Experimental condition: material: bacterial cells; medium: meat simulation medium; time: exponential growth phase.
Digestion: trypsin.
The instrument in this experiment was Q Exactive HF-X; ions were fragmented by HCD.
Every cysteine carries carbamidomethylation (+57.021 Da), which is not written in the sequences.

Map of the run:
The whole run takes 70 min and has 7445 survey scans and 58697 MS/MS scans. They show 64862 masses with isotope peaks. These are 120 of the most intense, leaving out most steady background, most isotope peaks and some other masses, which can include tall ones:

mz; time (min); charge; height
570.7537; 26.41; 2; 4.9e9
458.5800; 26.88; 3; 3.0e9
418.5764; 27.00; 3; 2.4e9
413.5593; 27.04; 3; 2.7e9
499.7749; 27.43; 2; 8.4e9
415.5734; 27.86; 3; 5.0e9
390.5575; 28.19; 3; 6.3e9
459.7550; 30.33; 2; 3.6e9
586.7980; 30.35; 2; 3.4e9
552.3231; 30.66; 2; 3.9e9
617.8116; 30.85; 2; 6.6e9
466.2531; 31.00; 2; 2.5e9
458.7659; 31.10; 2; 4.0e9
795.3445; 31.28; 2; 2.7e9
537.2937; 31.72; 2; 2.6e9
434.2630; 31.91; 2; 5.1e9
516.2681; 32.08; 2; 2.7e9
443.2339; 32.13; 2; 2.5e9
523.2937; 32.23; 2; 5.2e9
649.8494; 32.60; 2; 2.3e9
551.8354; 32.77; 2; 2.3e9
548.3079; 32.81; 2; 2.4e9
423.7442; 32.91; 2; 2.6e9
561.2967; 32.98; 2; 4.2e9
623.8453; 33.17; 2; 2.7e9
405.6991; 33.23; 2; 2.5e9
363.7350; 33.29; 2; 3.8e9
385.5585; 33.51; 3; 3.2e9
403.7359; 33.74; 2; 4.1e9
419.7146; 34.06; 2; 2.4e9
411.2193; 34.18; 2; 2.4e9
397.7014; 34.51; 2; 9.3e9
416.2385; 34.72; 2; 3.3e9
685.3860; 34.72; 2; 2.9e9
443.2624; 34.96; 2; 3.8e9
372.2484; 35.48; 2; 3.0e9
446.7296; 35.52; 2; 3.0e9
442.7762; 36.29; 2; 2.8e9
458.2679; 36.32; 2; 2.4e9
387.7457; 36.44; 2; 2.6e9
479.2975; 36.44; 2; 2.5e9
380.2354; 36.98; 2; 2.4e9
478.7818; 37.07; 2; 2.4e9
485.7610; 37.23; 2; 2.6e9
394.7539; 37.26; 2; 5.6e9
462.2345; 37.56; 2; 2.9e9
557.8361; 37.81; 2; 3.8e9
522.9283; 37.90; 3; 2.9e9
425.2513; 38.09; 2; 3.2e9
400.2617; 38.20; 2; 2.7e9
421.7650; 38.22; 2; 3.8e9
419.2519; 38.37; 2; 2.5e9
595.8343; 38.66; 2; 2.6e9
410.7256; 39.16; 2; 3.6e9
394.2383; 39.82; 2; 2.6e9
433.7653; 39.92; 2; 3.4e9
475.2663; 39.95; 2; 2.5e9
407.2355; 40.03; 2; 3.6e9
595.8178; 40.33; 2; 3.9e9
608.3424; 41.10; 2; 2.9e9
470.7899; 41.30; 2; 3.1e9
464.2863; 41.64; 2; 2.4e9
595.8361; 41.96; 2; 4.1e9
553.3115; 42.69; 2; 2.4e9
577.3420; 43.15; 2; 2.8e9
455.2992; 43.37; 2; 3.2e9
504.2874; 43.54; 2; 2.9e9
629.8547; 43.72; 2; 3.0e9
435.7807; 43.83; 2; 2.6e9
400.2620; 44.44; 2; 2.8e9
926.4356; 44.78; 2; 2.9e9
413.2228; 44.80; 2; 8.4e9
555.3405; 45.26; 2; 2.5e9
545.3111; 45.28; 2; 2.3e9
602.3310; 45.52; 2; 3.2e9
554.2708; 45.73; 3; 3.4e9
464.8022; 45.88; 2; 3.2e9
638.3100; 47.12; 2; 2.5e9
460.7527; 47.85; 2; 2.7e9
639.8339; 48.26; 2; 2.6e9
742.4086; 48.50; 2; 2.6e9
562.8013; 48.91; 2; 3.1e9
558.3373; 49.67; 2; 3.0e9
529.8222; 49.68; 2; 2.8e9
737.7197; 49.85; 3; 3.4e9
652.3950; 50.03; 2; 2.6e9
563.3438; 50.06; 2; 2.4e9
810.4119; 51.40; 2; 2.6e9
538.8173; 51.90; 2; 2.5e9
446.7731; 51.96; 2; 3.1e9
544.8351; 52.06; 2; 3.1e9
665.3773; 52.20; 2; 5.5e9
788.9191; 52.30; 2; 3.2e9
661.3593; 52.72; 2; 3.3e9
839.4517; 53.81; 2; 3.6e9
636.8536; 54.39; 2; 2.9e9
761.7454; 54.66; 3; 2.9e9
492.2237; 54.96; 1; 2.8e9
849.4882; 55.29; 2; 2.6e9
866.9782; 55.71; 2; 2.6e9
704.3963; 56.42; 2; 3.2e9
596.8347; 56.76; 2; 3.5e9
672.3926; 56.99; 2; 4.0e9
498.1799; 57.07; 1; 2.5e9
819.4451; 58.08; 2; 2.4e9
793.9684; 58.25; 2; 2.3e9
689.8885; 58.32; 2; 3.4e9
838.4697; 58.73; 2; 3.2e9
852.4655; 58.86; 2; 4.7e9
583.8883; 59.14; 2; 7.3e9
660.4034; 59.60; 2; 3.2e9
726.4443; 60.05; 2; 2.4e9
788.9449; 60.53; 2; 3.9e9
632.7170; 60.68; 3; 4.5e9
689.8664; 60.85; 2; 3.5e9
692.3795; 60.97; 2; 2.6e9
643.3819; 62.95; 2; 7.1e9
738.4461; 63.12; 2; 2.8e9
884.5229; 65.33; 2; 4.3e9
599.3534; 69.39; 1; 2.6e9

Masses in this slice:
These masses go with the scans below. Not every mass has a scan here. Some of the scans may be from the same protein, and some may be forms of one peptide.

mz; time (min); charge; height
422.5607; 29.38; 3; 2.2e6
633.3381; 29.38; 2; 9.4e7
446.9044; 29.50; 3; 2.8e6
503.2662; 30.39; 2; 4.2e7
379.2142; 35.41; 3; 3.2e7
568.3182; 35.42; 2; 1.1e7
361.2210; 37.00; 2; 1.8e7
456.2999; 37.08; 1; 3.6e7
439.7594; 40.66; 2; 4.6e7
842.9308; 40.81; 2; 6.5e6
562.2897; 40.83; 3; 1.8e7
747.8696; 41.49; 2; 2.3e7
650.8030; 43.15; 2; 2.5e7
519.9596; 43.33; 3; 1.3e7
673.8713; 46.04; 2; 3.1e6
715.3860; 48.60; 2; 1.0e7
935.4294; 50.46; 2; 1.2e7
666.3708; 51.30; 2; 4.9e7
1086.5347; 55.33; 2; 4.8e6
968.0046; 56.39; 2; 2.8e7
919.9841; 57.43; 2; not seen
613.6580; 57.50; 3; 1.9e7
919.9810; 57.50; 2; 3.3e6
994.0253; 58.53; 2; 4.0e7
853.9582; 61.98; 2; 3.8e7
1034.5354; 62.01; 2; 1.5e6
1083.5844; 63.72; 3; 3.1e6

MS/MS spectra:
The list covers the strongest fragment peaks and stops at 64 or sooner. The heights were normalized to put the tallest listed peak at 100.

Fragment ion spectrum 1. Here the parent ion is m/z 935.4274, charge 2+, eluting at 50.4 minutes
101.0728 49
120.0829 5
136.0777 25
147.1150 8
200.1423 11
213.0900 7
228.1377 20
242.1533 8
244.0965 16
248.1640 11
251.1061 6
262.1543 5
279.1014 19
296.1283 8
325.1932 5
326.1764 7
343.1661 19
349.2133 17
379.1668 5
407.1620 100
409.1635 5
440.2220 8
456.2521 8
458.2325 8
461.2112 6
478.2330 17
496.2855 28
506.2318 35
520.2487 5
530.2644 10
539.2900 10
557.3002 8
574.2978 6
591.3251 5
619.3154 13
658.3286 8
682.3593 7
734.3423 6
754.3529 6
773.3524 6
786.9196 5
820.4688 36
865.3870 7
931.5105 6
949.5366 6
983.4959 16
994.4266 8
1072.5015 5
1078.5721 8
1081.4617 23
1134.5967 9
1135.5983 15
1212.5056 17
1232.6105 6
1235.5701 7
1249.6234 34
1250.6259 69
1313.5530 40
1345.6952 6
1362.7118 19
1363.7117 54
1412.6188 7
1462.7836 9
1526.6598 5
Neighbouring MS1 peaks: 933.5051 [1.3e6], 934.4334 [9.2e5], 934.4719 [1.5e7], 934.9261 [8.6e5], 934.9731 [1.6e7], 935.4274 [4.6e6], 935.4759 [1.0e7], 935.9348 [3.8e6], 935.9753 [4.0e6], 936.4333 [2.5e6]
Best hit: ETLNVTMSEMDEEVSR
Match confidence: secure, 99%
Lower-ranked matches: -
Source protein: Chromosome partition protein Smc (smc, A0A1D2JXC4)
What each peak is: 213.09 [b2-H2O], 262.15 [y2], 326.18 [b3-H2O], 440.22 [b4-H2O], 458.23 [b4], 539.29 [b5-H2O], 557.30 [b5], 619.32 [y5], 734.34 [y6], 865.39 [y7], 994.43 [y8], 1081.46 [y9], 1212.51 [y10], 1313.55 [y11], 1412.62 [y12], 1526.66 [y13]

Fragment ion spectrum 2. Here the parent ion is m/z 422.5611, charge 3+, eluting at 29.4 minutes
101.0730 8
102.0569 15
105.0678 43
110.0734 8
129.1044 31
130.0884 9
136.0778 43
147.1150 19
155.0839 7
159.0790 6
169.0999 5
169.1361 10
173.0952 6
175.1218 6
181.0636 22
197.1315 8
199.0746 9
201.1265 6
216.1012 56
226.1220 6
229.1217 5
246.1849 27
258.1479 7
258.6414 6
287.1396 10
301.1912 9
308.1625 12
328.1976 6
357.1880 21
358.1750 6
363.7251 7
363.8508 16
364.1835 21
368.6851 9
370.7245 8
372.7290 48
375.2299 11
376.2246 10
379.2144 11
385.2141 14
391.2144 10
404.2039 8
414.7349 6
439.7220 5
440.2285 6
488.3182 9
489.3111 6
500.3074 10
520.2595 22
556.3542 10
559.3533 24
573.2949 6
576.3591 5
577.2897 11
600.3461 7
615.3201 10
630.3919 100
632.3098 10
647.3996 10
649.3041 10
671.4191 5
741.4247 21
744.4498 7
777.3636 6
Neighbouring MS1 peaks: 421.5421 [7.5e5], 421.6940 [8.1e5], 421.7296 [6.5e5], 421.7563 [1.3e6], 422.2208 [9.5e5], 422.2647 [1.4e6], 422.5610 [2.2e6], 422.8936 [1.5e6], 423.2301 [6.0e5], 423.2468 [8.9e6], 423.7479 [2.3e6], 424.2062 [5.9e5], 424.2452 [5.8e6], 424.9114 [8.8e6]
Best hit: RAEYEQLTQK
Match confidence: secure, 99%
Lower-ranked matches: -
Source protein: Chromosome partition protein Smc (smc, A0A1D2JXC4)
What each peak is: 101.07 [Imm-Q], 102.06 [Imm-E], 129.10 [y1-H2O], 130.09 [y1-NH3], 136.08 [Imm-Y], 147.12 [y1], 258.15 [y2-NH3], 376.22 [y3], 489.31 [y4], 520.26 [b4], 600.35 [y5-NH3], 649.30 [b5], 777.36 [b6]
Looks chimeric with: SQAAIEVK (2+, m/z 423.25): 216.10 [b2], 246.18 [y2], 287.14 [b3], 358.18 [b4], 375.23 [y3], 488.32 [y4], 559.35 [y5], 630.39 [y6]

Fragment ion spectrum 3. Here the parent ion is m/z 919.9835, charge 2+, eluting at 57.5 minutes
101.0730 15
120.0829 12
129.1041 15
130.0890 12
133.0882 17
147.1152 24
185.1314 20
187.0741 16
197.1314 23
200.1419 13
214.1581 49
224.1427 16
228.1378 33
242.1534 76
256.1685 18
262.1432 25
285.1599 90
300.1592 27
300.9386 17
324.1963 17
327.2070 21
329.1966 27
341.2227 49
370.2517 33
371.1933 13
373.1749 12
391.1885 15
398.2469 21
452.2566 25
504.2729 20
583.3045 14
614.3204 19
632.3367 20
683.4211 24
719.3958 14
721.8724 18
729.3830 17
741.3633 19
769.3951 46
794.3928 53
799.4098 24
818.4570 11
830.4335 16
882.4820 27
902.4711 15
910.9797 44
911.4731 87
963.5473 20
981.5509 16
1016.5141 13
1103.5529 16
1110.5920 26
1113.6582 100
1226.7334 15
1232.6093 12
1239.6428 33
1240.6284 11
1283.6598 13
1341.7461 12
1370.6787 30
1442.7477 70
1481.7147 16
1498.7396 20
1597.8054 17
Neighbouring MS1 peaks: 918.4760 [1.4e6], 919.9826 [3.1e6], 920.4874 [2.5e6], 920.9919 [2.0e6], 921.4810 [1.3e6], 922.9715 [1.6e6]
Best hit: QLVQMEEVIHQLEDK
Match confidence: secure, 99%
Lower-ranked matches: -
Source protein: Chromosome partition protein Smc (smc, A0A1D2JXC4)
What each peak is: 101.07 [a1], 129.10 [y1-H2O], 130.09 [y1-NH3], 147.12 [y1], 200.14 [int(VQ-CO)], 214.16 [a2], 224.14 [b2-H2O], 228.14 [int(VQ)], 242.15 [b2], 262.14 [y2], 324.20 [b3-NH3], 341.22 [b3], 373.17 [y3-H2O], 391.19 [y3], 452.26 [b4-NH3], 504.27 [y4], 583.30 [b5-NH3], 614.32 [y5-H2O], 632.34 [y5], 741.36 [y12-NH3 2+], 769.40 [y6], 799.41 [y13 2+], 882.48 [y7], 910.98 [parent-H2O 2+], 911.47 [parent-NH3 2+], 963.55 [y8-H2O], 981.55 [y8], 1110.59 [y9], 1239.64 [y10], 1370.68 [y11], 1481.71 [y12-NH3], 1498.74 [y12], 1597.81 [y13]
Looks chimeric with: IGNLPIESWTGPLDAEK (2+, m/z 920.49): 285.16 [b3], 398.25 [b4], 729.38 [y7], 830.43 [y8], 1016.51 [y9], 1103.55 [y10]

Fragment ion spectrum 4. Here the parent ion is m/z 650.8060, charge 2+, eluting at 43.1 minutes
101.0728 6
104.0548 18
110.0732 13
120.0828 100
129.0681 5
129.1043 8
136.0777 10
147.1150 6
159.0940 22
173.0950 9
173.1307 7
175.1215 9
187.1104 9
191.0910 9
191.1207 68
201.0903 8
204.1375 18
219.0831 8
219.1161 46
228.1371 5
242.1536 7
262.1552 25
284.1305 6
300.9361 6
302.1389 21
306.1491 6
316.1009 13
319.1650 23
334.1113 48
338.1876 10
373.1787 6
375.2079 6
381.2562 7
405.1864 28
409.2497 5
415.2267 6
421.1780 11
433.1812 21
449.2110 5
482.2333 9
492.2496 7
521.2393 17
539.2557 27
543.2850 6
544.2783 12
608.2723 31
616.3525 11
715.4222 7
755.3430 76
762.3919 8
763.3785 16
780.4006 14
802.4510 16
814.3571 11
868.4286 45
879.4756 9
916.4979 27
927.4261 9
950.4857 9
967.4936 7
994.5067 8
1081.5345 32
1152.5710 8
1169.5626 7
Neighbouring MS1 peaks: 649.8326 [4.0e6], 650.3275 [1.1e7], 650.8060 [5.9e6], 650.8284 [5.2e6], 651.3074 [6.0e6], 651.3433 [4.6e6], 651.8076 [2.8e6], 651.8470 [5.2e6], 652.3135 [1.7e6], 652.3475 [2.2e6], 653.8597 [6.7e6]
Best hit: MSDVIFSGSDSR
Match confidence: secure, 99%
Lower-ranked matches: -
Source protein: Chromosome partition protein Smc (smc, A0A1D2JXC4)
What each peak is: 104.05 [Imm-M], 120.08 [Imm-F], 175.12 [y1], 219.08 [b2], 262.16 [y2], 284.13 [int(SDV-H2O)], 302.14 [int(SDV)], 316.10 [b3-H2O], 334.11 [b3], 405.19 [a4], 415.23 [int(SDVI)], 433.18 [b4], 521.24 [y5], 608.27 [y6], 755.34 [y7], 868.43 [y8], 967.49 [y9], 1169.56 [y11]
Looks chimeric with: GAAWNSVQIAER (2+, m/z 651.34): 129.07 [b2], 616.35 [y5], 715.42 [y6], 802.45 [y7], 916.50 [y8]

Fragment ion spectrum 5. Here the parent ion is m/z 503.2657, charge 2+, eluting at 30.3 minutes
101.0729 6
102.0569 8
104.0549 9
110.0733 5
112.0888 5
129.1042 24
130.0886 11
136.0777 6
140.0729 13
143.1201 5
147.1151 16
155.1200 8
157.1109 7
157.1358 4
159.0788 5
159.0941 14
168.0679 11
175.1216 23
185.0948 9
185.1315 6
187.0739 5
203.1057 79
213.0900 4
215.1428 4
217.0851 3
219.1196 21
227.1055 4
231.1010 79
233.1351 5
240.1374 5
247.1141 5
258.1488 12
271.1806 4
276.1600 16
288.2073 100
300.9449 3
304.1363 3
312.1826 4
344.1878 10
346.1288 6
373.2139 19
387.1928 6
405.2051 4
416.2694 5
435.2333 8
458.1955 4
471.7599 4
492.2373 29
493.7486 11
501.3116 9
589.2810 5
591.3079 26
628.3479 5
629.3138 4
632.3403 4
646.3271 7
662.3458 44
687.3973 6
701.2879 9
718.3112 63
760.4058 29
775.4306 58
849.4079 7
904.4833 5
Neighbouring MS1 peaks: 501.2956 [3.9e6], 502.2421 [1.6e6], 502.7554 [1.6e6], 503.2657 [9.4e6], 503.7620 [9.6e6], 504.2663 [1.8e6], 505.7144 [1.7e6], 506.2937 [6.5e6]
Best hit: TELAVSEEK
Match confidence: secure, 99%
Lower-ranked matches: -
Source protein: Chromosome partition protein Smc (smc, A0A1D2JXC4)
What each peak is: 102.06 [Imm-E], 129.10 [y1-H2O], 130.09 [y1-NH3], 147.12 [y1], 157.14 [int(LA-CO)], 185.13 [int(LA)], 203.11 [a2], 213.09 [b2-H2O], 217.09 [int(SE)], 231.10 [b2], 258.15 [y2-H2O], 276.16 [y2], 344.19 [b3], 346.13 [int(SEE)], 387.19 [y3-H2O], 405.21 [y3], 492.24 [y4], 591.31 [y5], 662.35 [y6], 775.43 [y7], 904.48 [y8]

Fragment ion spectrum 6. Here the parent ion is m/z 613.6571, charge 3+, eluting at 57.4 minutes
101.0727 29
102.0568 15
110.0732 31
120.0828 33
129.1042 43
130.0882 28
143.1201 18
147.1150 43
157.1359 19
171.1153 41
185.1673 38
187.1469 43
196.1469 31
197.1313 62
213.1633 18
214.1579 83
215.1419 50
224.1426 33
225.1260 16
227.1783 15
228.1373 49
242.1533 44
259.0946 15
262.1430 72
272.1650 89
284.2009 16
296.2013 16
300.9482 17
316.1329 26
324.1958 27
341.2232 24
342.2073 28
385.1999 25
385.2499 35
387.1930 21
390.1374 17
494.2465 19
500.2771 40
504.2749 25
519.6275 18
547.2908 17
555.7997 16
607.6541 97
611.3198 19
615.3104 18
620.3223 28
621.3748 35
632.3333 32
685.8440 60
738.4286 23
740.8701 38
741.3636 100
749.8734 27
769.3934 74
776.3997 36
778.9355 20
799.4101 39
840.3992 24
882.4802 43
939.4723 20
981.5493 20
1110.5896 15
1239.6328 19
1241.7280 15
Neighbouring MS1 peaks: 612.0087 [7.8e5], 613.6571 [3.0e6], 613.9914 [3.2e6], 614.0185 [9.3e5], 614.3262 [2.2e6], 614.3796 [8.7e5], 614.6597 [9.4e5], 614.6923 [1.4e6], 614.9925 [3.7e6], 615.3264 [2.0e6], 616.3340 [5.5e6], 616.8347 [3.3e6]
The same neutral mass as scan 3, in a different charge state and at about the same time. The peaks in common include scan 3's y4, y5, y6, y7, y8, y9, y10 and y13 2+.
Best hit: QLVQMEEVIHQLEDK
Match confidence: secure, 99%
Lower-ranked matches: -
Source protein: Chromosome partition protein Smc (smc, A0A1D2JXC4)
What each peak is: 101.07 [a1], 102.06 [Imm-E], 110.07 [Imm-H], 129.10 [y1-H2O], 130.09 [y1-NH3], 147.12 [y1], 185.17 [int(LV-CO)], 213.16 [int(LV)], 214.16 [a2], 224.14 [b2-H2O], 225.13 [b2-NH3], 228.14 [int(VQ)], 242.15 [b2], 259.09 [int(EE)], 262.14 [y2], 324.20 [b3-NH3], 341.22 [b3], 342.21 [int(EVI)], 385.20 [y6 2+], 390.14 [int(MEE)], 504.27 [y4], 547.29 [y9-NH3 2+], 555.80 [y9 2+], 607.65 [parent-H2O 3+], 611.32 [y10-H2O 2+], 615.31 [y5-NH3], 620.32 [y10 2+], 632.33 [y5], 685.84 [y11 2+], 740.87 [y12-H2O 2+], 741.36 [y12-NH3 2+], 749.87 [y12 2+], 769.39 [y6], 799.41 [y13 2+], 840.40 [b7-H2O], 882.48 [y7], 939.47 [b8-H2O], 981.55 [y8], 1110.59 [y9], 1239.63 [y10]

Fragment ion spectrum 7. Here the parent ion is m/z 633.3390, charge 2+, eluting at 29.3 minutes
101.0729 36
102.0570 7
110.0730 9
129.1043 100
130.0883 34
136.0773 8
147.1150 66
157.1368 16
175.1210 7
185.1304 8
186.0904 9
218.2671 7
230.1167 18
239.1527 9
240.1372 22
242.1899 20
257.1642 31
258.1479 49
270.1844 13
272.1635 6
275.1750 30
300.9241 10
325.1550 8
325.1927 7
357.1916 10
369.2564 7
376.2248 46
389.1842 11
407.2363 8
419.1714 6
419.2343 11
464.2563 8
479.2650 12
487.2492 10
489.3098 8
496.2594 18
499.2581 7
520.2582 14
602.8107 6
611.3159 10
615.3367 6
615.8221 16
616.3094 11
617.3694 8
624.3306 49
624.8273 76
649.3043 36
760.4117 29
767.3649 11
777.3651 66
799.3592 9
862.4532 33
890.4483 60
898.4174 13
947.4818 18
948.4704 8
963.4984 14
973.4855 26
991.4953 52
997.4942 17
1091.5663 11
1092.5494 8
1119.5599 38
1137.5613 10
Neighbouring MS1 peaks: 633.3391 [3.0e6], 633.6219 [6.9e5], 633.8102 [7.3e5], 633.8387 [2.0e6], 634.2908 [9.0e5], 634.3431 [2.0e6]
The same neutral mass as scan 2, at another charge and at about the same time. Recurring here: scan 2's b4, b5, b6, y1, y3 and y4.
Best hit: RAEYEQLTQK
Match confidence: secure, 99%
Lower-ranked matches: -
Source protein: Chromosome partition protein Smc (smc, A0A1D2JXC4)
What each peak is: 101.07 [Imm-Q], 102.06 [Imm-E], 129.10 [y1-H2O], 130.09 [y1-NH3], 136.08 [Imm-Y], 147.12 [y1], 230.12 [int(TQ)], 257.16 [y2-H2O], 258.15 [y2-NH3], 275.18 [y2], 325.16 [b5 2+], 357.19 [b3], 376.22 [y3], 389.18 [b6 2+], 487.25 [b8-H2O 2+], 489.31 [y4], 520.26 [b4], 617.37 [y5], 624.33 [parent-H2O 2+], 624.83 [parent-NH3 2+], 649.30 [b5], 777.37 [b6], 862.45 [a7], 890.45 [b7], 963.50 [a8], 973.49 [b8-H2O], 991.50 [b8], 1091.57 [a9], 1119.56 [b9]

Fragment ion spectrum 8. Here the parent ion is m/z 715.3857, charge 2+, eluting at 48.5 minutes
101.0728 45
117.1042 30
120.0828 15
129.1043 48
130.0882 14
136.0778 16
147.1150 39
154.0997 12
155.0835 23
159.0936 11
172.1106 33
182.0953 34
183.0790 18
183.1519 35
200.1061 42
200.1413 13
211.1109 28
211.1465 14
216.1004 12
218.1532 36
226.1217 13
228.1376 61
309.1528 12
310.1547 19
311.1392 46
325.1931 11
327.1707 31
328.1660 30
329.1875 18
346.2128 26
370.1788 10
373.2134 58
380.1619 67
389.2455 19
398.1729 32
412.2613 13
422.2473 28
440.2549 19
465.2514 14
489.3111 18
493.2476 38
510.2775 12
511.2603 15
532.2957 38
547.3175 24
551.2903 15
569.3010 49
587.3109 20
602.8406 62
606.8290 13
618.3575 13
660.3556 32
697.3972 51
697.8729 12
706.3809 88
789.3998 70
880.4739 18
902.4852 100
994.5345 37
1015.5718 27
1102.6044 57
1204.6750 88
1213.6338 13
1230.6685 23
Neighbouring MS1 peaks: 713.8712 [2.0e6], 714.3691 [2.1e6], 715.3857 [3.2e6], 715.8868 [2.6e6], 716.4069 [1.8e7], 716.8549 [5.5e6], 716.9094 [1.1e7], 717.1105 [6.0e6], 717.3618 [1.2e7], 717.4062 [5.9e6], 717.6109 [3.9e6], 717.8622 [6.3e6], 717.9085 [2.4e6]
Best hit: QAQSLLEQWQAK
Match confidence: secure, 99%
Lower-ranked matches: -
Source protein: Chromosome partition protein Smc (smc, A0A1D2JXC4)
What each peak is: 101.07 [a1], 129.10 [y1-H2O], 130.09 [y1-NH3], 147.12 [y1], 159.09 [Imm-W], 172.11 [a2], 182.10 [b2-H2O], 183.08 [b2-NH3], 200.11 [b2], 200.14 [y2-H2O], 216.10 [int(QS)], 218.15 [y2], 310.15 [b3-H2O], 311.14 [b3-NH3], 328.17 [b3], 329.19 [y3-NH3], 346.21 [y3], 398.17 [b4-NH3], 510.28 [b5-H2O], 511.26 [b5-NH3], 532.30 [y4], 606.83 [y10-H2O 2+], 660.36 [y5], 706.38 [parent-H2O 2+], 789.40 [y6], 902.49 [y7], 1015.57 [y8], 1102.60 [y9], 1213.63 [y10-NH3], 1230.67 [y10]

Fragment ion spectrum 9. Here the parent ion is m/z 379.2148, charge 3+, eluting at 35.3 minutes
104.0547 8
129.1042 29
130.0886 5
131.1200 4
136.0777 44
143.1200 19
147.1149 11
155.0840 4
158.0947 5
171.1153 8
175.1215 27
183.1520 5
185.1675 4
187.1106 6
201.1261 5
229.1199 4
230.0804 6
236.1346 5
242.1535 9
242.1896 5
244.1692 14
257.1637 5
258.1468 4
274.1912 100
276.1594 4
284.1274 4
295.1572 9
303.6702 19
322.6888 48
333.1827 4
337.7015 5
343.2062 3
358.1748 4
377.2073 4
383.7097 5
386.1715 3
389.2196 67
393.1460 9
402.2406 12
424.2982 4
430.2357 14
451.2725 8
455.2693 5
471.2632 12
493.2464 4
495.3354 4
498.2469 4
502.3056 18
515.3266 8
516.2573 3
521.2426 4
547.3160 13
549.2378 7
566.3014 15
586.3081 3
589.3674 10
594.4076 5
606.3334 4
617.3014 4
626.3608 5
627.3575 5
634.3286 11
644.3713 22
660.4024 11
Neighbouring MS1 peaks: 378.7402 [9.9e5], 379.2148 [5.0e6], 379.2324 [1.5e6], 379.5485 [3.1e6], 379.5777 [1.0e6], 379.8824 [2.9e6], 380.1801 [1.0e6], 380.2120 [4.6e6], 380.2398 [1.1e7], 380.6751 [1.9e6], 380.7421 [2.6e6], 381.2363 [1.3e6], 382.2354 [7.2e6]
Best hit: LKNDYIDVR
Match confidence: secure, 99%
Lower-ranked matches: -
Source protein: Chromosome partition protein Smc (smc, A0A1D2JXC4)
What each peak is: 136.08 [Imm-Y], 158.09 [y1-NH3], 175.12 [y1], 201.13 [int(ID-CO)], 229.12 [int(ID)], 230.08 [int(ND)], 236.13 [b4 2+], 242.19 [b2], 257.16 [y2-NH3], 274.19 [y2], 358.17 [int(KND)], 389.22 [y3], 393.15 [int(NDY)], 471.26 [b4], 502.31 [y4], 521.24 [int(KNDY)], 606.33 [a5], 617.30 [b5-NH3], 634.33 [b5]

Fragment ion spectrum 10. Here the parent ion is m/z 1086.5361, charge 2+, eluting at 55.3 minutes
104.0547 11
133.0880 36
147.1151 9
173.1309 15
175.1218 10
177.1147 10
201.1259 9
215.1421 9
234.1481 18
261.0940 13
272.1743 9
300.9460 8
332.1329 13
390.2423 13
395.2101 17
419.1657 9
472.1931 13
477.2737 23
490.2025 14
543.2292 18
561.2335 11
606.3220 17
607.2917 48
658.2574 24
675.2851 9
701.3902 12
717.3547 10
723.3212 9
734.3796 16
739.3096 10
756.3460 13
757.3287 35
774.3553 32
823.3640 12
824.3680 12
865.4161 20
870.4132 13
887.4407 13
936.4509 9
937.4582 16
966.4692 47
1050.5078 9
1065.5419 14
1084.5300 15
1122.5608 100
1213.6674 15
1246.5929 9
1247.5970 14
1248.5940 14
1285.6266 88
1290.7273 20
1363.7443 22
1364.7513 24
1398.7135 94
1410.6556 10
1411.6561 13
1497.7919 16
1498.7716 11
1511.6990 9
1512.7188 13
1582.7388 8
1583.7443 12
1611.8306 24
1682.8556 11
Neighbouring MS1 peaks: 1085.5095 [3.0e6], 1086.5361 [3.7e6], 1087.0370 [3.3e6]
Best hit: GTMEAANVLYGVTMQESGVSK
Match confidence: secure, 99%
Lower-ranked matches: -
Source protein: Chromosome partition protein Smc (smc, A0A1D2JXC4)
What each peak is: 104.05 [Imm-M], 147.12 [y1], 173.13 [int(VT-CO)], 201.13 [int(VT)], 234.15 [y2], 261.09 [int(ME)], 332.13 [int(MEA)], 390.24 [y4], 419.17 [b4], 472.19 [b5-H2O], 477.27 [y5], 490.20 [b5], 543.23 [b6-H2O], 606.32 [y6], 658.26 [b7-NH3], 675.29 [b7], 717.35 [y7-NH3], 734.38 [y7], 756.35 [b8-H2O], 757.33 [b8-NH3], 774.36 [b8], 865.42 [y8], 870.41 [b9-NH3], 887.44 [b9], 966.47 [y9], 1050.51 [b10], 1065.54 [y10], 1122.56 [y11], 1285.63 [y12], 1398.71 [y13], 1497.79 [y14], 1611.83 [y15], 1682.86 [y16]

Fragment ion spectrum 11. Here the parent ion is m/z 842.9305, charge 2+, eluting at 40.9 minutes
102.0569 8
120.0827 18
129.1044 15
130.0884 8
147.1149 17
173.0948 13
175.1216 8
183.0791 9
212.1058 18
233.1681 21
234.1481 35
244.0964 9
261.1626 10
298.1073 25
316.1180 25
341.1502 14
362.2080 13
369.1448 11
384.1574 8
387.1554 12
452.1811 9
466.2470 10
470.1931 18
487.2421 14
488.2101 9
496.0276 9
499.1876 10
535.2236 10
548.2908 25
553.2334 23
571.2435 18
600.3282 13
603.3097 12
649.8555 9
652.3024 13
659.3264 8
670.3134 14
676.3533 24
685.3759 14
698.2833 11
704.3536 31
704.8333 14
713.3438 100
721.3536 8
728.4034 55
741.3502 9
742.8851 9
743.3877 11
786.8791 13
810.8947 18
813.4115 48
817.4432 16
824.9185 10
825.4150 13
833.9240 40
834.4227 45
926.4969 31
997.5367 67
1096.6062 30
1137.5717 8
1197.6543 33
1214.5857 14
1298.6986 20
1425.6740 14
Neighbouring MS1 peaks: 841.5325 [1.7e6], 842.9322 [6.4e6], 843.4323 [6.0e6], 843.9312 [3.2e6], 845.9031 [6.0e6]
Best hit: EADATTVALHQWQSK
Match confidence: secure, 99%
Lower-ranked matches: -
Source protein: Chromosome partition protein Smc (smc, A0A1D2JXC4)
What each peak is: 102.06 [a1], 129.10 [y1-H2O], 130.09 [y1-NH3], 147.11 [y1], 173.09 [a2], 183.08 [b2-H2O], 234.15 [y2], 298.11 [b3-H2O], 316.12 [b3], 362.21 [y3], 369.14 [b4-H2O], 387.16 [b4], 470.19 [b5-H2O], 488.21 [b5], 548.29 [y4], 571.24 [b6-H2O], 649.86 [y11 2+], 659.33 [y5-NH3], 670.31 [b7-H2O], 676.35 [y5], 685.38 [y12 2+], 741.35 [b8-H2O], 742.89 [y13 2+], 743.39 [y13 2+ isotope], 813.41 [y6], 833.92 [parent-H2O 2+], 834.42 [parent-NH3 2+], 926.50 [y7], 997.54 [y8], 1096.61 [y9], 1137.57 [b11], 1197.65 [y10], 1298.70 [y11]

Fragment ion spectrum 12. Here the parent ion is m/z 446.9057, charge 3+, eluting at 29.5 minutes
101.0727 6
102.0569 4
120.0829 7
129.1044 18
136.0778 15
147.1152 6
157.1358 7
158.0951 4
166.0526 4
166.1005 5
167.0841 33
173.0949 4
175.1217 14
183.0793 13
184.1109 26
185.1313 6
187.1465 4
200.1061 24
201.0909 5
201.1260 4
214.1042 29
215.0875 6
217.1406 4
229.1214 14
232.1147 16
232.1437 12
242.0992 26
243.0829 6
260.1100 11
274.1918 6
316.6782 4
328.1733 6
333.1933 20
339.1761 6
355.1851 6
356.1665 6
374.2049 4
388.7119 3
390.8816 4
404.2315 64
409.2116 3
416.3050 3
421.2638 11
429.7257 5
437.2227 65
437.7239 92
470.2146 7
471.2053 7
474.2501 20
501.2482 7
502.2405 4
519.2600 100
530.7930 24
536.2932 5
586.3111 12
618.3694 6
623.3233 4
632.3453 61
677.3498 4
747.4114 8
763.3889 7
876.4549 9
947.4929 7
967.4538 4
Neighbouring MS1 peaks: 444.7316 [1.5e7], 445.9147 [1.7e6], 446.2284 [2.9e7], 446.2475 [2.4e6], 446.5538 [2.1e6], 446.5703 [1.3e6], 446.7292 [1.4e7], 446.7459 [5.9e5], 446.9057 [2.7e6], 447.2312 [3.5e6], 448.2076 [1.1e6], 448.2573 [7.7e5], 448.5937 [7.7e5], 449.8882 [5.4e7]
Best hit: DYLAQ[Deamidated]KETLEK
Match confidence: uncertain, 60%
Lower-ranked matches: -
Source protein: Chromosome partition protein Smc (smc, A0A1D2JXC4), if the peptide is right
What each peak is: 374.20 [y6 2+], 429.73 [y7-H2O 2+], 474.25 [y8 2+], 530.79 [y9 2+], 747.41 [y6], 876.45 [y7], 947.49 [y8]

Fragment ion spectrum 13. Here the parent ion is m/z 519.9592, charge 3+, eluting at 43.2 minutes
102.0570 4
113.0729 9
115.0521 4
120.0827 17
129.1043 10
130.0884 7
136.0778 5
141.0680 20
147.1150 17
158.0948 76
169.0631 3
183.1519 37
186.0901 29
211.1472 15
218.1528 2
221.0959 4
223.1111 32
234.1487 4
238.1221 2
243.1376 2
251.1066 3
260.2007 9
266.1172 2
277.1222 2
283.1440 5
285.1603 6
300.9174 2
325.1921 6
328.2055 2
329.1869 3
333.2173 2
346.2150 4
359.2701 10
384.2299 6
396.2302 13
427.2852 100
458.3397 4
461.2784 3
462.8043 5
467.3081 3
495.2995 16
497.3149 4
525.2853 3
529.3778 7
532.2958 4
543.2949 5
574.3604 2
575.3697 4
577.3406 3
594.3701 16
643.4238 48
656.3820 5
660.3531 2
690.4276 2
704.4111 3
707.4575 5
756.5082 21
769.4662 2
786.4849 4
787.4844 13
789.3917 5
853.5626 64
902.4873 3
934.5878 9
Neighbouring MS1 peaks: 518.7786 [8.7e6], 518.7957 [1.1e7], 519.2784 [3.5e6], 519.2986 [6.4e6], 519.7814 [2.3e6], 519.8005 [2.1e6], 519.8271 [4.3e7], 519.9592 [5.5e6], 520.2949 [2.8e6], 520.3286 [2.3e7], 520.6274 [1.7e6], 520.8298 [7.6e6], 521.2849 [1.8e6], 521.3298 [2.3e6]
Compared with scan 8, this peptide measures about 128.10 Da heavier. Shared peaks include that scan's y1, y2, y3, y4, y5, y6 and y7. Shifted by that mass: that scan's b2 to 328.21 (b3 here).
Best hit: KQAQSLLEQWQAK
Match confidence: probable, 90%
Lower-ranked matches: -
Source protein: Chromosome partition protein Smc (smc, A0A1D2JXC4)
What each peak is: 102.06 [Imm-E], 120.08 [b2-H2O 2+], 129.10 [y1-H2O], 130.09 [y1-NH3], 147.12 [y1], 218.15 [y2], 328.21 [b3], 329.19 [y3-NH3], 346.22 [y3], 525.29 [b5-H2O], 532.30 [y4], 543.29 [b5], 656.38 [b6], 660.35 [y5], 769.47 [b7], 789.39 [y6], 902.49 [y7]

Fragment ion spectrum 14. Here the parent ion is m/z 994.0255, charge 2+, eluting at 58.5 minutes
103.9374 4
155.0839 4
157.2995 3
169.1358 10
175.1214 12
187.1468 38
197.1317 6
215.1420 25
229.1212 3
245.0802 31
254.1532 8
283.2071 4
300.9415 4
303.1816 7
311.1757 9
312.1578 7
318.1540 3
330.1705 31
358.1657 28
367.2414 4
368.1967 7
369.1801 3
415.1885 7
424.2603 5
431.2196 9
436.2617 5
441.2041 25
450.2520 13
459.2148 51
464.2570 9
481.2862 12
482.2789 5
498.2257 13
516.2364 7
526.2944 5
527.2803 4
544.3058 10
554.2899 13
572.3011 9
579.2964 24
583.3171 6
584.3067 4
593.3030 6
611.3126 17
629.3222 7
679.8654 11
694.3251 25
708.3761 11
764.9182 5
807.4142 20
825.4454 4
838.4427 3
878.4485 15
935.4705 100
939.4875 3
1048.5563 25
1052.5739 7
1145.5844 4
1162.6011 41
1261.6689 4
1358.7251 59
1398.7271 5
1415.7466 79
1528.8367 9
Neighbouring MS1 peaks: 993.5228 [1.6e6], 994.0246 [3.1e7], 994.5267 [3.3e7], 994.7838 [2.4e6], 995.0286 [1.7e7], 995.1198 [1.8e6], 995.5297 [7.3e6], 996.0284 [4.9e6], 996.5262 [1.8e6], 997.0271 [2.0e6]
Best hit: TIDELGPVNIGAIDEFQR
Match confidence: secure, 99%
Lower-ranked matches: -
Source protein: Chromosome partition protein Smc (smc, A0A1D2JXC4)
What each peak is: 155.08 [int(GP)], 175.12 [y1], 187.15 [a2], 197.13 [b2-H2O], 215.14 [b2], 229.12 [int(ID)], 245.08 [int(DE)], 254.15 [int(GPV)], 303.18 [y2], 311.18 [int(PVN)], 312.16 [b3-H2O], 330.17 [b3], 358.17 [int(IDE)], 367.24 [int(LGPV)], 368.20 [int(GPVN)], 415.19 [int(DELG)], 424.26 [int(PVNI)], 431.22 [a4], 441.20 [b4-H2O], 450.25 [y3], 459.21 [b4], 481.29 [int(PVNIG)], 544.31 [a5], 554.29 [b5-H2O], 572.30 [b5], 579.30 [y4], 611.31 [b6-H2O], 629.32 [b6], 679.87 [y12 2+], 694.33 [y5], 708.38 [y13 2+], 764.92 [y14 2+], 807.41 [y6], 825.45 [b8], 878.45 [y7], 935.47 [y8], 939.49 [b9], 1048.56 [y9], 1052.57 [b10], 1145.58 [y10-NH3], 1162.60 [y10], 1261.67 [y11], 1358.73 [y12], 1398.73 [y13-NH3], 1415.75 [y13], 1528.84 [y14]

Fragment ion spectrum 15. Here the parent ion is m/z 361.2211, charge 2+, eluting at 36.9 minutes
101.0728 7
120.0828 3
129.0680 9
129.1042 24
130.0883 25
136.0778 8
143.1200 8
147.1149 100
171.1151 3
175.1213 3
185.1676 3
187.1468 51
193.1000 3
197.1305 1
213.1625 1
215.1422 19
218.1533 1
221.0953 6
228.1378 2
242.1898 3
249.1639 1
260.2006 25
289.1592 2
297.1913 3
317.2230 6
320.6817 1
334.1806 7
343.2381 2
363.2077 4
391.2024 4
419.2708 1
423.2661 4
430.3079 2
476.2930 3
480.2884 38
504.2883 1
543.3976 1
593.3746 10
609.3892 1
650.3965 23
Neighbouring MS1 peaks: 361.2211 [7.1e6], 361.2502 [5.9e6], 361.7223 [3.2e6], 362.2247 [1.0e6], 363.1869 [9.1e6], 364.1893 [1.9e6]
Best hit: AGIGYLK
Match confidence: secure, 99%
Lower-ranked matches: -
Source protein: Chromosome partition protein Smc (smc, A0A1D2JXC4)
What each peak is: 101.07 [a2], 129.07 [b2], 129.10 [y1-H2O], 130.09 [y1-NH3], 136.08 [Imm-Y], 143.12 [int(GI-CO)], 147.11 [y1], 171.12 [int(GI)], 193.10 [int(GY-CO)], 221.10 [int(GY)], 228.14 [int(GIG)], 242.19 [y2-H2O], 260.20 [y2], 297.19 [y5 2+], 334.18 [int(IGY)], 391.20 [int(GIGY)], 423.27 [y3], 480.29 [y4], 593.37 [y5], 650.40 [y6]

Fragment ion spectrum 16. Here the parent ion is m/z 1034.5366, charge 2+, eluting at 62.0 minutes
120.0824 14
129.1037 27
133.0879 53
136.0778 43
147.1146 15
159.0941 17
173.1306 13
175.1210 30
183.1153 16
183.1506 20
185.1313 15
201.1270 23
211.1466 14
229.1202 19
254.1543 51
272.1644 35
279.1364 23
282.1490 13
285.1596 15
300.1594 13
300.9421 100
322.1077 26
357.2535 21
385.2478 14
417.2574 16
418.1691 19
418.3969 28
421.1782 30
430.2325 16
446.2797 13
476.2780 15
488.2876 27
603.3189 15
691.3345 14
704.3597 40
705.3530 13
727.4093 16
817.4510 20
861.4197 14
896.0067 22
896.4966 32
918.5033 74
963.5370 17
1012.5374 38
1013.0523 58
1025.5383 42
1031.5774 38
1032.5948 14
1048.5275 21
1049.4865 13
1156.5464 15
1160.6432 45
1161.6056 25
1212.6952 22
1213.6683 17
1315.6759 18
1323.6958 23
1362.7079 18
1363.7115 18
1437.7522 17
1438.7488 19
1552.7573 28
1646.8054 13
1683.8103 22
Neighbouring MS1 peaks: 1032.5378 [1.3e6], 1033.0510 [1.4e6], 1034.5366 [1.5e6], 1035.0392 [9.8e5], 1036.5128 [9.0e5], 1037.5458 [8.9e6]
Best hit: LSALMDNYELTLTDALER
Match confidence: secure, 99%
Lower-ranked matches: -
Source protein: Chromosome partition protein Smc (smc, A0A1D2JXC4)
What each peak is: 136.08 [Imm-Y], 173.13 [a2], 175.12 [y1], 183.12 [b2-H2O], 201.13 [b2], 254.15 [b3-H2O], 272.16 [b3], 300.16 [int(DAL)], 357.25 [a4], 385.25 [b4], 417.26 [y3], 488.29 [y4], 603.32 [y5], 704.36 [y6], 817.45 [y7], 918.50 [y8], 1025.54 [parent-H2O 2+], 1031.58 [y9], 1160.64 [y10], 1323.70 [y11], 1437.75 [y12], 1438.75 [y12 isotope], 1552.76 [y13], 1683.81 [y14]

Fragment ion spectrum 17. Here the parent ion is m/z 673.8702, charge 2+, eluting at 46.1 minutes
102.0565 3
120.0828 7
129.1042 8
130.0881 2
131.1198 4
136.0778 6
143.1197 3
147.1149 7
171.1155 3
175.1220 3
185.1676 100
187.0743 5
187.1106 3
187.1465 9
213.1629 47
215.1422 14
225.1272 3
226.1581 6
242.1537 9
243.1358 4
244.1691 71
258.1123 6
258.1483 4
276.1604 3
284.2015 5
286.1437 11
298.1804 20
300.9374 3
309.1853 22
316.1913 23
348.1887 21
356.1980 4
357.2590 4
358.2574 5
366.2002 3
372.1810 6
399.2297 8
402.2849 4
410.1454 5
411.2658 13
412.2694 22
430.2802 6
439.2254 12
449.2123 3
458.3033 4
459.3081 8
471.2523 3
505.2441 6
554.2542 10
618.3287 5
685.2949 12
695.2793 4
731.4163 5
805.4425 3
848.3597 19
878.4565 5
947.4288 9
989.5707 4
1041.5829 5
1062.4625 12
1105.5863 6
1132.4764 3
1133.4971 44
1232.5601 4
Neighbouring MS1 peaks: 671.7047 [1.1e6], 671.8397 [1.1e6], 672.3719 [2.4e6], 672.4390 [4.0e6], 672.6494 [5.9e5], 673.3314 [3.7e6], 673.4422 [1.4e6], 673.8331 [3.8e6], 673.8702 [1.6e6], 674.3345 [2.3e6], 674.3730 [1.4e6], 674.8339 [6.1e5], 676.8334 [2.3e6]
Best hit: LQNLM[Oxidation]LLSGGER
Match confidence: probable, 90%
Lower-ranked matches: -
Source protein: Chromosome partition protein Smc (smc, A0A1D2JXC4)
What each peak is: 102.06 [Imm-E], 175.12 [y1], 225.13 [b2-NH3], 242.15 [b2], 356.20 [b3], 505.24 [y5], 618.33 [y6], 731.42 [y7], 878.46 [y8], 1041.58 [y10-CH4SO], 1105.59 [y10]
Looks chimeric with: LVADVYMDYEK (2+, m/z 673.33): 147.11 [y1], 213.16 [b2], 276.16 [y2], 284.20 [b3], 399.23 [b4], 439.23 [y3], 554.25 [y4], 685.29 [y5], 848.36 [y6], 947.43 [y7], 1062.46 [y8], 1133.50 [y9]

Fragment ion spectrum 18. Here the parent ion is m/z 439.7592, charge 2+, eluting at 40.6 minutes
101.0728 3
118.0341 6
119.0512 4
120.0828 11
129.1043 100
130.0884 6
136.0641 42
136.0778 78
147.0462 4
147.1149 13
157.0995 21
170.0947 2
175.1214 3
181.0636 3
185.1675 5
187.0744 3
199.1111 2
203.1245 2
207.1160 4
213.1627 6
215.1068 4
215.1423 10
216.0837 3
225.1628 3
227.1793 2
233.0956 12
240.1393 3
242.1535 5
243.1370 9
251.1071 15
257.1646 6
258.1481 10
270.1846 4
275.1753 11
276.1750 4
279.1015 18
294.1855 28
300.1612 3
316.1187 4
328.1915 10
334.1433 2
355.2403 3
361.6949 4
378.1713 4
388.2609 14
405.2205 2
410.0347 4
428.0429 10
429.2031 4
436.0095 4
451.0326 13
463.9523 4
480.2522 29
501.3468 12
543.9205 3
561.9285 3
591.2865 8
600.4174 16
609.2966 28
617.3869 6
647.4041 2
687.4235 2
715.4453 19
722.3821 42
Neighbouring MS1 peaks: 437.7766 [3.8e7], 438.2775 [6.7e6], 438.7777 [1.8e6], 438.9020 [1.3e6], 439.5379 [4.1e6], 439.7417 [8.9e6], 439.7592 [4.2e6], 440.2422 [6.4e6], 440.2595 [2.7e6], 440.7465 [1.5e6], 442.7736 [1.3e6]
Best hit: YDVLLQK
Match confidence: secure, 99%
Lower-ranked matches: -
Source protein: Chromosome partition protein Smc (smc, A0A1D2JXC4)
What each peak is: 101.07 [Imm-Q], 129.10 [y1-H2O], 130.09 [y1-NH3], 136.08 [Imm-Y], 147.11 [y1], 251.11 [a2], 257.16 [y2-H2O], 258.15 [y2-NH3], 275.18 [y2], 279.10 [b2], 328.19 [int(DVL)], 355.24 [int(LLQ)], 378.17 [b3], 388.26 [y3], 501.35 [y4], 600.42 [y5], 715.45 [y6]
Looks chimeric with: GVLEGEFK (2+, m/z 439.74): 157.10 [b2], 270.18 [b3], 294.19 [y2], 480.25 [y4], 609.30 [y5], 722.38 [y6]

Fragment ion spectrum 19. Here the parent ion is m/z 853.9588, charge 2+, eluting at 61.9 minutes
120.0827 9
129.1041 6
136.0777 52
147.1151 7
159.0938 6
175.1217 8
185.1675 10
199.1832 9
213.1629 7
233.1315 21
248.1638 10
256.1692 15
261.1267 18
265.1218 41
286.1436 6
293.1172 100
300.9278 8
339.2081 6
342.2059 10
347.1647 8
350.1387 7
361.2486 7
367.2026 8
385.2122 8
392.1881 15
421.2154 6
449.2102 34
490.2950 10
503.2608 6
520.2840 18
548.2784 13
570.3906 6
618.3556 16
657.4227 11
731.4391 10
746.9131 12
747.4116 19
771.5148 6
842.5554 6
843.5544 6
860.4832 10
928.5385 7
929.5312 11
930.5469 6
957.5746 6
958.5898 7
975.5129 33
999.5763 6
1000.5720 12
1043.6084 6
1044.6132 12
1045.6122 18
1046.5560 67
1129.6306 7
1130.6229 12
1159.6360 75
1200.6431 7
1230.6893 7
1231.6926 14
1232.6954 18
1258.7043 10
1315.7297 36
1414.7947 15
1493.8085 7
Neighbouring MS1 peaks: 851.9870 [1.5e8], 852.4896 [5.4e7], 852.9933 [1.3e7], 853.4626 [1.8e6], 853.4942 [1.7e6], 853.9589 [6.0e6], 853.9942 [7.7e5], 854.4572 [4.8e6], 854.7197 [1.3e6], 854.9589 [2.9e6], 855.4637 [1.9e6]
Best hit: YEVGVLADEIQELTK
Match confidence: secure, 99%
Lower-ranked matches: -
Source protein: Chromosome partition protein Smc (smc, A0A1D2JXC4)
What each peak is: 129.10 [y1-H2O], 136.08 [Imm-Y], 147.12 [y1], 185.17 [int(VL-CO)], 213.16 [int(VL)], 248.16 [y2], 256.17 [int(VGV)], 265.12 [a2], 286.14 [int(EVG)], 293.12 [b2], 361.25 [y3], 385.21 [int(EVGV)], 392.19 [b3], 421.22 [a4], 449.21 [b4], 490.30 [y4], 520.28 [a5], 548.28 [b5], 618.36 [y5], 731.44 [y6], 860.48 [y7], 975.51 [y8], 1046.56 [y9], 1159.64 [y10], 1258.70 [y11], 1315.73 [y12], 1414.79 [y13]

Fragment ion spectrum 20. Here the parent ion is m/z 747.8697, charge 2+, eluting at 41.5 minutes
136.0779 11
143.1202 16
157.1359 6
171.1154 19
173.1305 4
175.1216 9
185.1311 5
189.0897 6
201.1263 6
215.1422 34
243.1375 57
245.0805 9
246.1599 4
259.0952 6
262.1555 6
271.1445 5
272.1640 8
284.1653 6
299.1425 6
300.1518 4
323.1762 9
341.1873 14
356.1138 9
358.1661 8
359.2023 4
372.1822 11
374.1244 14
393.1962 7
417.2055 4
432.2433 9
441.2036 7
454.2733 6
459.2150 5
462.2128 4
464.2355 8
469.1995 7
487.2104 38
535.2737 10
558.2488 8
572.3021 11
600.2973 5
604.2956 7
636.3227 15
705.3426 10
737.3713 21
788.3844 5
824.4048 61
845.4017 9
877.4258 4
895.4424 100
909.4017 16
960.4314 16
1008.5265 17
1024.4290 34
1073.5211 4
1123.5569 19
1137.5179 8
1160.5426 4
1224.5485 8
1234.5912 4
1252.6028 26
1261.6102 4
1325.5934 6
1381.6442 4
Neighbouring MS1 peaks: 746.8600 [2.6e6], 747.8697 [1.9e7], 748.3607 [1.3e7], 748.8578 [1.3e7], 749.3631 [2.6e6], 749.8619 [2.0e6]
Best hit: IEEDIASTTAAMSR
Match confidence: secure, 99%
Lower-ranked matches: -
Source protein: Chromosome partition protein Smc (smc, A0A1D2JXC4)
What each peak is: 157.14 [int(IA-CO)], 175.12 [y1], 185.13 [int(IA)], 189.09 [int(ST)], 215.14 [a2], 243.14 [b2], 245.08 [int(ED)], 259.10 [int(EE)], 262.16 [y2], 272.16 [int(IAS)], 356.11 [int(EED-H2O)], 358.17 [int(EDI)], 372.18 [b3], 374.12 [int(EED)], 393.20 [y3], 459.22 [a4], 464.24 [y4], 469.20 [b4-H2O], 487.21 [b4], 535.27 [y5], 572.30 [a5], 600.30 [b5], 636.32 [y6], 737.37 [y7], 824.40 [y8], 877.43 [y9-H2O], 895.44 [y9], 1008.53 [y10], 1123.56 [y11], 1234.59 [y12-H2O], 1252.60 [y12], 1381.64 [y13]

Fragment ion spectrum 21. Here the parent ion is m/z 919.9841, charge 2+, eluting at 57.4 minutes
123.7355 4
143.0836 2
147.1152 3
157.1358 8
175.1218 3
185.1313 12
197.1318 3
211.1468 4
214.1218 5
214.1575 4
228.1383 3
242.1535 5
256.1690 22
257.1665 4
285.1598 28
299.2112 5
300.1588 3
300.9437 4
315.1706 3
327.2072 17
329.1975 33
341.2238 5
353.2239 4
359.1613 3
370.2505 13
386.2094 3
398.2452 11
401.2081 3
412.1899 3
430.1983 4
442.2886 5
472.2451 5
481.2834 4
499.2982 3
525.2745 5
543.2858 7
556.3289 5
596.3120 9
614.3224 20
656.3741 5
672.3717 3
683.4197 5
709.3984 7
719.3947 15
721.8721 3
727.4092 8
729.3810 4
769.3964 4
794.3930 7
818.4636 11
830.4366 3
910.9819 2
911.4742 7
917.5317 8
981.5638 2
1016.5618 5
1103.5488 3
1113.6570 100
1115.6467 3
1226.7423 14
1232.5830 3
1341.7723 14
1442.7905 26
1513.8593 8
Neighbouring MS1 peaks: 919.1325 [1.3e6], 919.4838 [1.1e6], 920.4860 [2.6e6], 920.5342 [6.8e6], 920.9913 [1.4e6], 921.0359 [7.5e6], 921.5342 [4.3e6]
Same precursor as scan 3 and at about the same time. Recurring here: scan 3's b2, b3, y1 and y6.
Best hit: QLVQMEEVIHQLEDK
Match confidence: probable, 90%
Lower-ranked matches: -
Source protein: Chromosome partition protein Smc (smc, A0A1D2JXC4)
What each peak is: 147.12 [y1], 214.16 [a2], 242.15 [b2], 341.22 [b3], 614.32 [y5-H2O], 769.40 [y6], 910.98 [parent-H2O 2+], 911.47 [parent-NH3 2+]

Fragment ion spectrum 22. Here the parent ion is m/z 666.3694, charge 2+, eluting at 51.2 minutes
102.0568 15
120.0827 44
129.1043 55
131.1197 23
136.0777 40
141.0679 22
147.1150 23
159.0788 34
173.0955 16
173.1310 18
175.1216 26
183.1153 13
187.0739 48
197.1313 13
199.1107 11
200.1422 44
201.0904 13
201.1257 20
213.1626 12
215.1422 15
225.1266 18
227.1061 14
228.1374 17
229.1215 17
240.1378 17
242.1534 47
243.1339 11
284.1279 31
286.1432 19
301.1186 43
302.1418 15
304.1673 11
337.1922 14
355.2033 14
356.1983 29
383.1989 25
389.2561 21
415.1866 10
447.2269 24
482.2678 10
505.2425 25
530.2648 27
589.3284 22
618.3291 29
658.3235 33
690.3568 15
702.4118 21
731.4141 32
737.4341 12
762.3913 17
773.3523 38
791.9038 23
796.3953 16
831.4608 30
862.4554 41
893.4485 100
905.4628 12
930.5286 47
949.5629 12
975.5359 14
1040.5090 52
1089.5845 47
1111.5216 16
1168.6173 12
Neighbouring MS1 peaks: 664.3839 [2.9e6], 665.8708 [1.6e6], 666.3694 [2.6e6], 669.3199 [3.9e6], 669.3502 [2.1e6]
Best hit: LQNLMLLSGGER as its M+1 isotope
Match confidence: secure, 99%
Lower-ranked matches: -
Source protein: Chromosome partition protein Smc (smc, A0A1D2JXC4)
What each peak is: 102.06 [Imm-E], 175.12 [y1], 225.13 [b2-NH3], 242.15 [b2], 304.17 [y2], 356.20 [b3], 505.24 [y5], 618.33 [y6], 731.41 [y7], 862.46 [y8], 975.54 [y9], 1089.58 [y10]

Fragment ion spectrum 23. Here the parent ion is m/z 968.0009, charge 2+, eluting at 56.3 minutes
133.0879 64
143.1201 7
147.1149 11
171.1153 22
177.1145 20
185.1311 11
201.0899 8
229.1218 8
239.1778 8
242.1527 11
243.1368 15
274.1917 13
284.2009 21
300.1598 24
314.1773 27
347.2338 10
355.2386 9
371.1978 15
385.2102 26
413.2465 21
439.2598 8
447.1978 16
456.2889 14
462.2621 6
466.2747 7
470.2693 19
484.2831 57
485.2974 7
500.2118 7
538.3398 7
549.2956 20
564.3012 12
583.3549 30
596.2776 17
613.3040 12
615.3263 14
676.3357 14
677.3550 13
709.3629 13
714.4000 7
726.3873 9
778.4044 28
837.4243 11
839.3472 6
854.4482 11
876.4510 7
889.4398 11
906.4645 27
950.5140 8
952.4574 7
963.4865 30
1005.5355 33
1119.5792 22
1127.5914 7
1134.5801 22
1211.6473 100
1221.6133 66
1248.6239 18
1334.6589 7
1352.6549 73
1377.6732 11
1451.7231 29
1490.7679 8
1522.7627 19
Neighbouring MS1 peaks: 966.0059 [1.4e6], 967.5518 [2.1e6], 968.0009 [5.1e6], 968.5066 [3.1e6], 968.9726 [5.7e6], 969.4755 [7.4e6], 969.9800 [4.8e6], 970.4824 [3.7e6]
Best hit: VALEAVMSEVQTQSDSLK
Match confidence: secure, 99%
Lower-ranked matches: -
Source protein: Chromosome partition protein Smc (smc, A0A1D2JXC4)
What each peak is: 143.12 [a2], 147.11 [y1], 171.12 [b2], 185.13 [int(AL)], 201.09 [int(EA)], 229.12 [int(EV)], 243.14 [int(LE)], 284.20 [b3], 300.16 [int(EAV)], 314.18 [int(ALE)], 347.23 [y3], 413.25 [b4], 447.20 [int(VMSE)], 456.29 [a5], 462.26 [y4], 466.27 [b5-H2O], 484.28 [b5], 549.30 [y5], 583.35 [b6], 677.36 [y6], 714.40 [b7], 778.40 [y7], 889.44 [y8-NH3], 906.46 [y8], 1005.54 [y9], 1134.58 [y10], 1221.61 [y11], 1352.65 [y12], 1451.72 [y13], 1522.76 [y14]

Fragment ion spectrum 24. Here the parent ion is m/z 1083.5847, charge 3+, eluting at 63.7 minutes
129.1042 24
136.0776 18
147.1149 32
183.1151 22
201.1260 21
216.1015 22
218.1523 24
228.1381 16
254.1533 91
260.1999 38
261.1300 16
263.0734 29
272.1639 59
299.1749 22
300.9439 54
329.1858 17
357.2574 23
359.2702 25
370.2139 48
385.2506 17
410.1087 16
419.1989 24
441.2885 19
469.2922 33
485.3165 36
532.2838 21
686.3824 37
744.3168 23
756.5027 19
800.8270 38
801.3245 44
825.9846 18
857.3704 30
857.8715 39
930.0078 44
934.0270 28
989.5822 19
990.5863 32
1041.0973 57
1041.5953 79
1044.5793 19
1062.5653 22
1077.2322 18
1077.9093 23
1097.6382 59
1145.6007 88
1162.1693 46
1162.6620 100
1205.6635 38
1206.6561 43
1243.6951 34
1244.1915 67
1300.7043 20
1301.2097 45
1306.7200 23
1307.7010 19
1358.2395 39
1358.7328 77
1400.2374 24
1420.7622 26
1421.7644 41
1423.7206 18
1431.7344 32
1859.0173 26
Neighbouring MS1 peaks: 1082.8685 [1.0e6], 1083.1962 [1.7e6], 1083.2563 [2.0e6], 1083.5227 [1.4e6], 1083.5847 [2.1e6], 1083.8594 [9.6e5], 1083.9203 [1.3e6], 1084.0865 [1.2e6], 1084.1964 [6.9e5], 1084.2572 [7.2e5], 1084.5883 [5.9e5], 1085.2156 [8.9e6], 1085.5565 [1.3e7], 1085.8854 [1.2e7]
Best hit: LSALM[Oxidation]DNYELTLTDALERPALTLPIEEAK as its M+2 isotope
Match confidence: probable, 90%
Lower-ranked matches: -
Source protein: Chromosome partition protein Smc (smc, A0A1D2JXC4)
What each peak is: 129.10 [y1-H2O], 136.08 [Imm-Y], 147.11 [y1], 183.12 [b2-H2O], 201.13 [b2], 218.15 [y2], 254.15 [b3-H2O], 272.16 [b3], 329.19 [y3-H2O], 357.26 [a4], 385.25 [b4], 419.20 [int(SALM[Oxidation])], 532.28 [b5], 686.38 [y6], 825.98 [y15 2+], 934.03 [y17 2+], 1041.10 [y19 2+], 1041.60 [y19 2+ isotope], 1077.23 [parent-NH3 3+], 1097.64 [y20 2+], 1162.17 [y21 2+], 1162.66 [y21 2+ isotope], 1243.70 [y22 2+], 1244.19 [y22 2+ isotope], 1300.70 [y23 2+], 1301.21 [y23 2+ isotope], 1358.24 [y24 2+], 1358.73 [y24 2+ isotope], 1431.73 [y25 2+]

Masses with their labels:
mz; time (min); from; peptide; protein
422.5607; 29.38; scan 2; RAEYEQLTQK; smc
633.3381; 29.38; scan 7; RAEYEQLTQK; smc
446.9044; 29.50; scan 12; DYLAQ[Deamidated]KETLEK (uncertain); smc, if the peptide is right
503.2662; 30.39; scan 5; TELAVSEEK; smc
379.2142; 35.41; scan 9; LKNDYIDVR; smc
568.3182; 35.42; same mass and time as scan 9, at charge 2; LKNDYIDVR; smc
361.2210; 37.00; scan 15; AGIGYLK; smc
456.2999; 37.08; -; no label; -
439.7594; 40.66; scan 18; YDVLLQK; smc
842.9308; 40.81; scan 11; EADATTVALHQWQSK; smc
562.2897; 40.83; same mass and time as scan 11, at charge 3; EADATTVALHQWQSK; smc
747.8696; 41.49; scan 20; IEEDIASTTAAMSR; smc
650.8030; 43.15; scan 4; MSDVIFSGSDSR; smc
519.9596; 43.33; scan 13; KQAQSLLEQWQAK; smc
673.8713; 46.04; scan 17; LQNLM[Oxidation]LLSGGER; smc
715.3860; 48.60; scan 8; QAQSLLEQWQAK; smc
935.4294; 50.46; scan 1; ETLNVTMSEMDEEVSR; smc
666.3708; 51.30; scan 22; LQNLMLLSGGER as its M+1 isotope; smc
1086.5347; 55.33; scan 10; GTMEAANVLYGVTMQESGVSK; smc
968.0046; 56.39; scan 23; VALEAVMSEVQTQSDSLK; smc
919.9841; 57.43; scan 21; QLVQMEEVIHQLEDK; smc
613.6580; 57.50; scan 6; QLVQMEEVIHQLEDK; smc
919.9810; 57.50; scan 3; QLVQMEEVIHQLEDK; smc
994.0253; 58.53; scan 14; TIDELGPVNIGAIDEFQR; smc
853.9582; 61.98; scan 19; YEVGVLADEIQELTK; smc
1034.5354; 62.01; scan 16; LSALMDNYELTLTDALER; smc
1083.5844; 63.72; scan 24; LSALM[Oxidation]DNYELTLTDALERPALTLPIEEAK as its M+2 isotope; smc

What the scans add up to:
- Scans 1, 2, 3, 4, 5, 6, 7, 8, 9, 10, 11, 13, 14, 15, 16, 17, 18, 19, 20, 21, 22, 23 and 24: 19 peptides of Chromosome partition protein Smc (smc, A0A1D2JXC4). These scans cover residues 61-72, 225-254, 260-272, 346-352, 381-389, 452-461, 559-565, 685-699, 731-744, 817-825, 876-893, 942-970, 979-996, 1016-1031, 1083-1094 and 1152-1172 of its 1187 residues. Scan 12 may belong here too.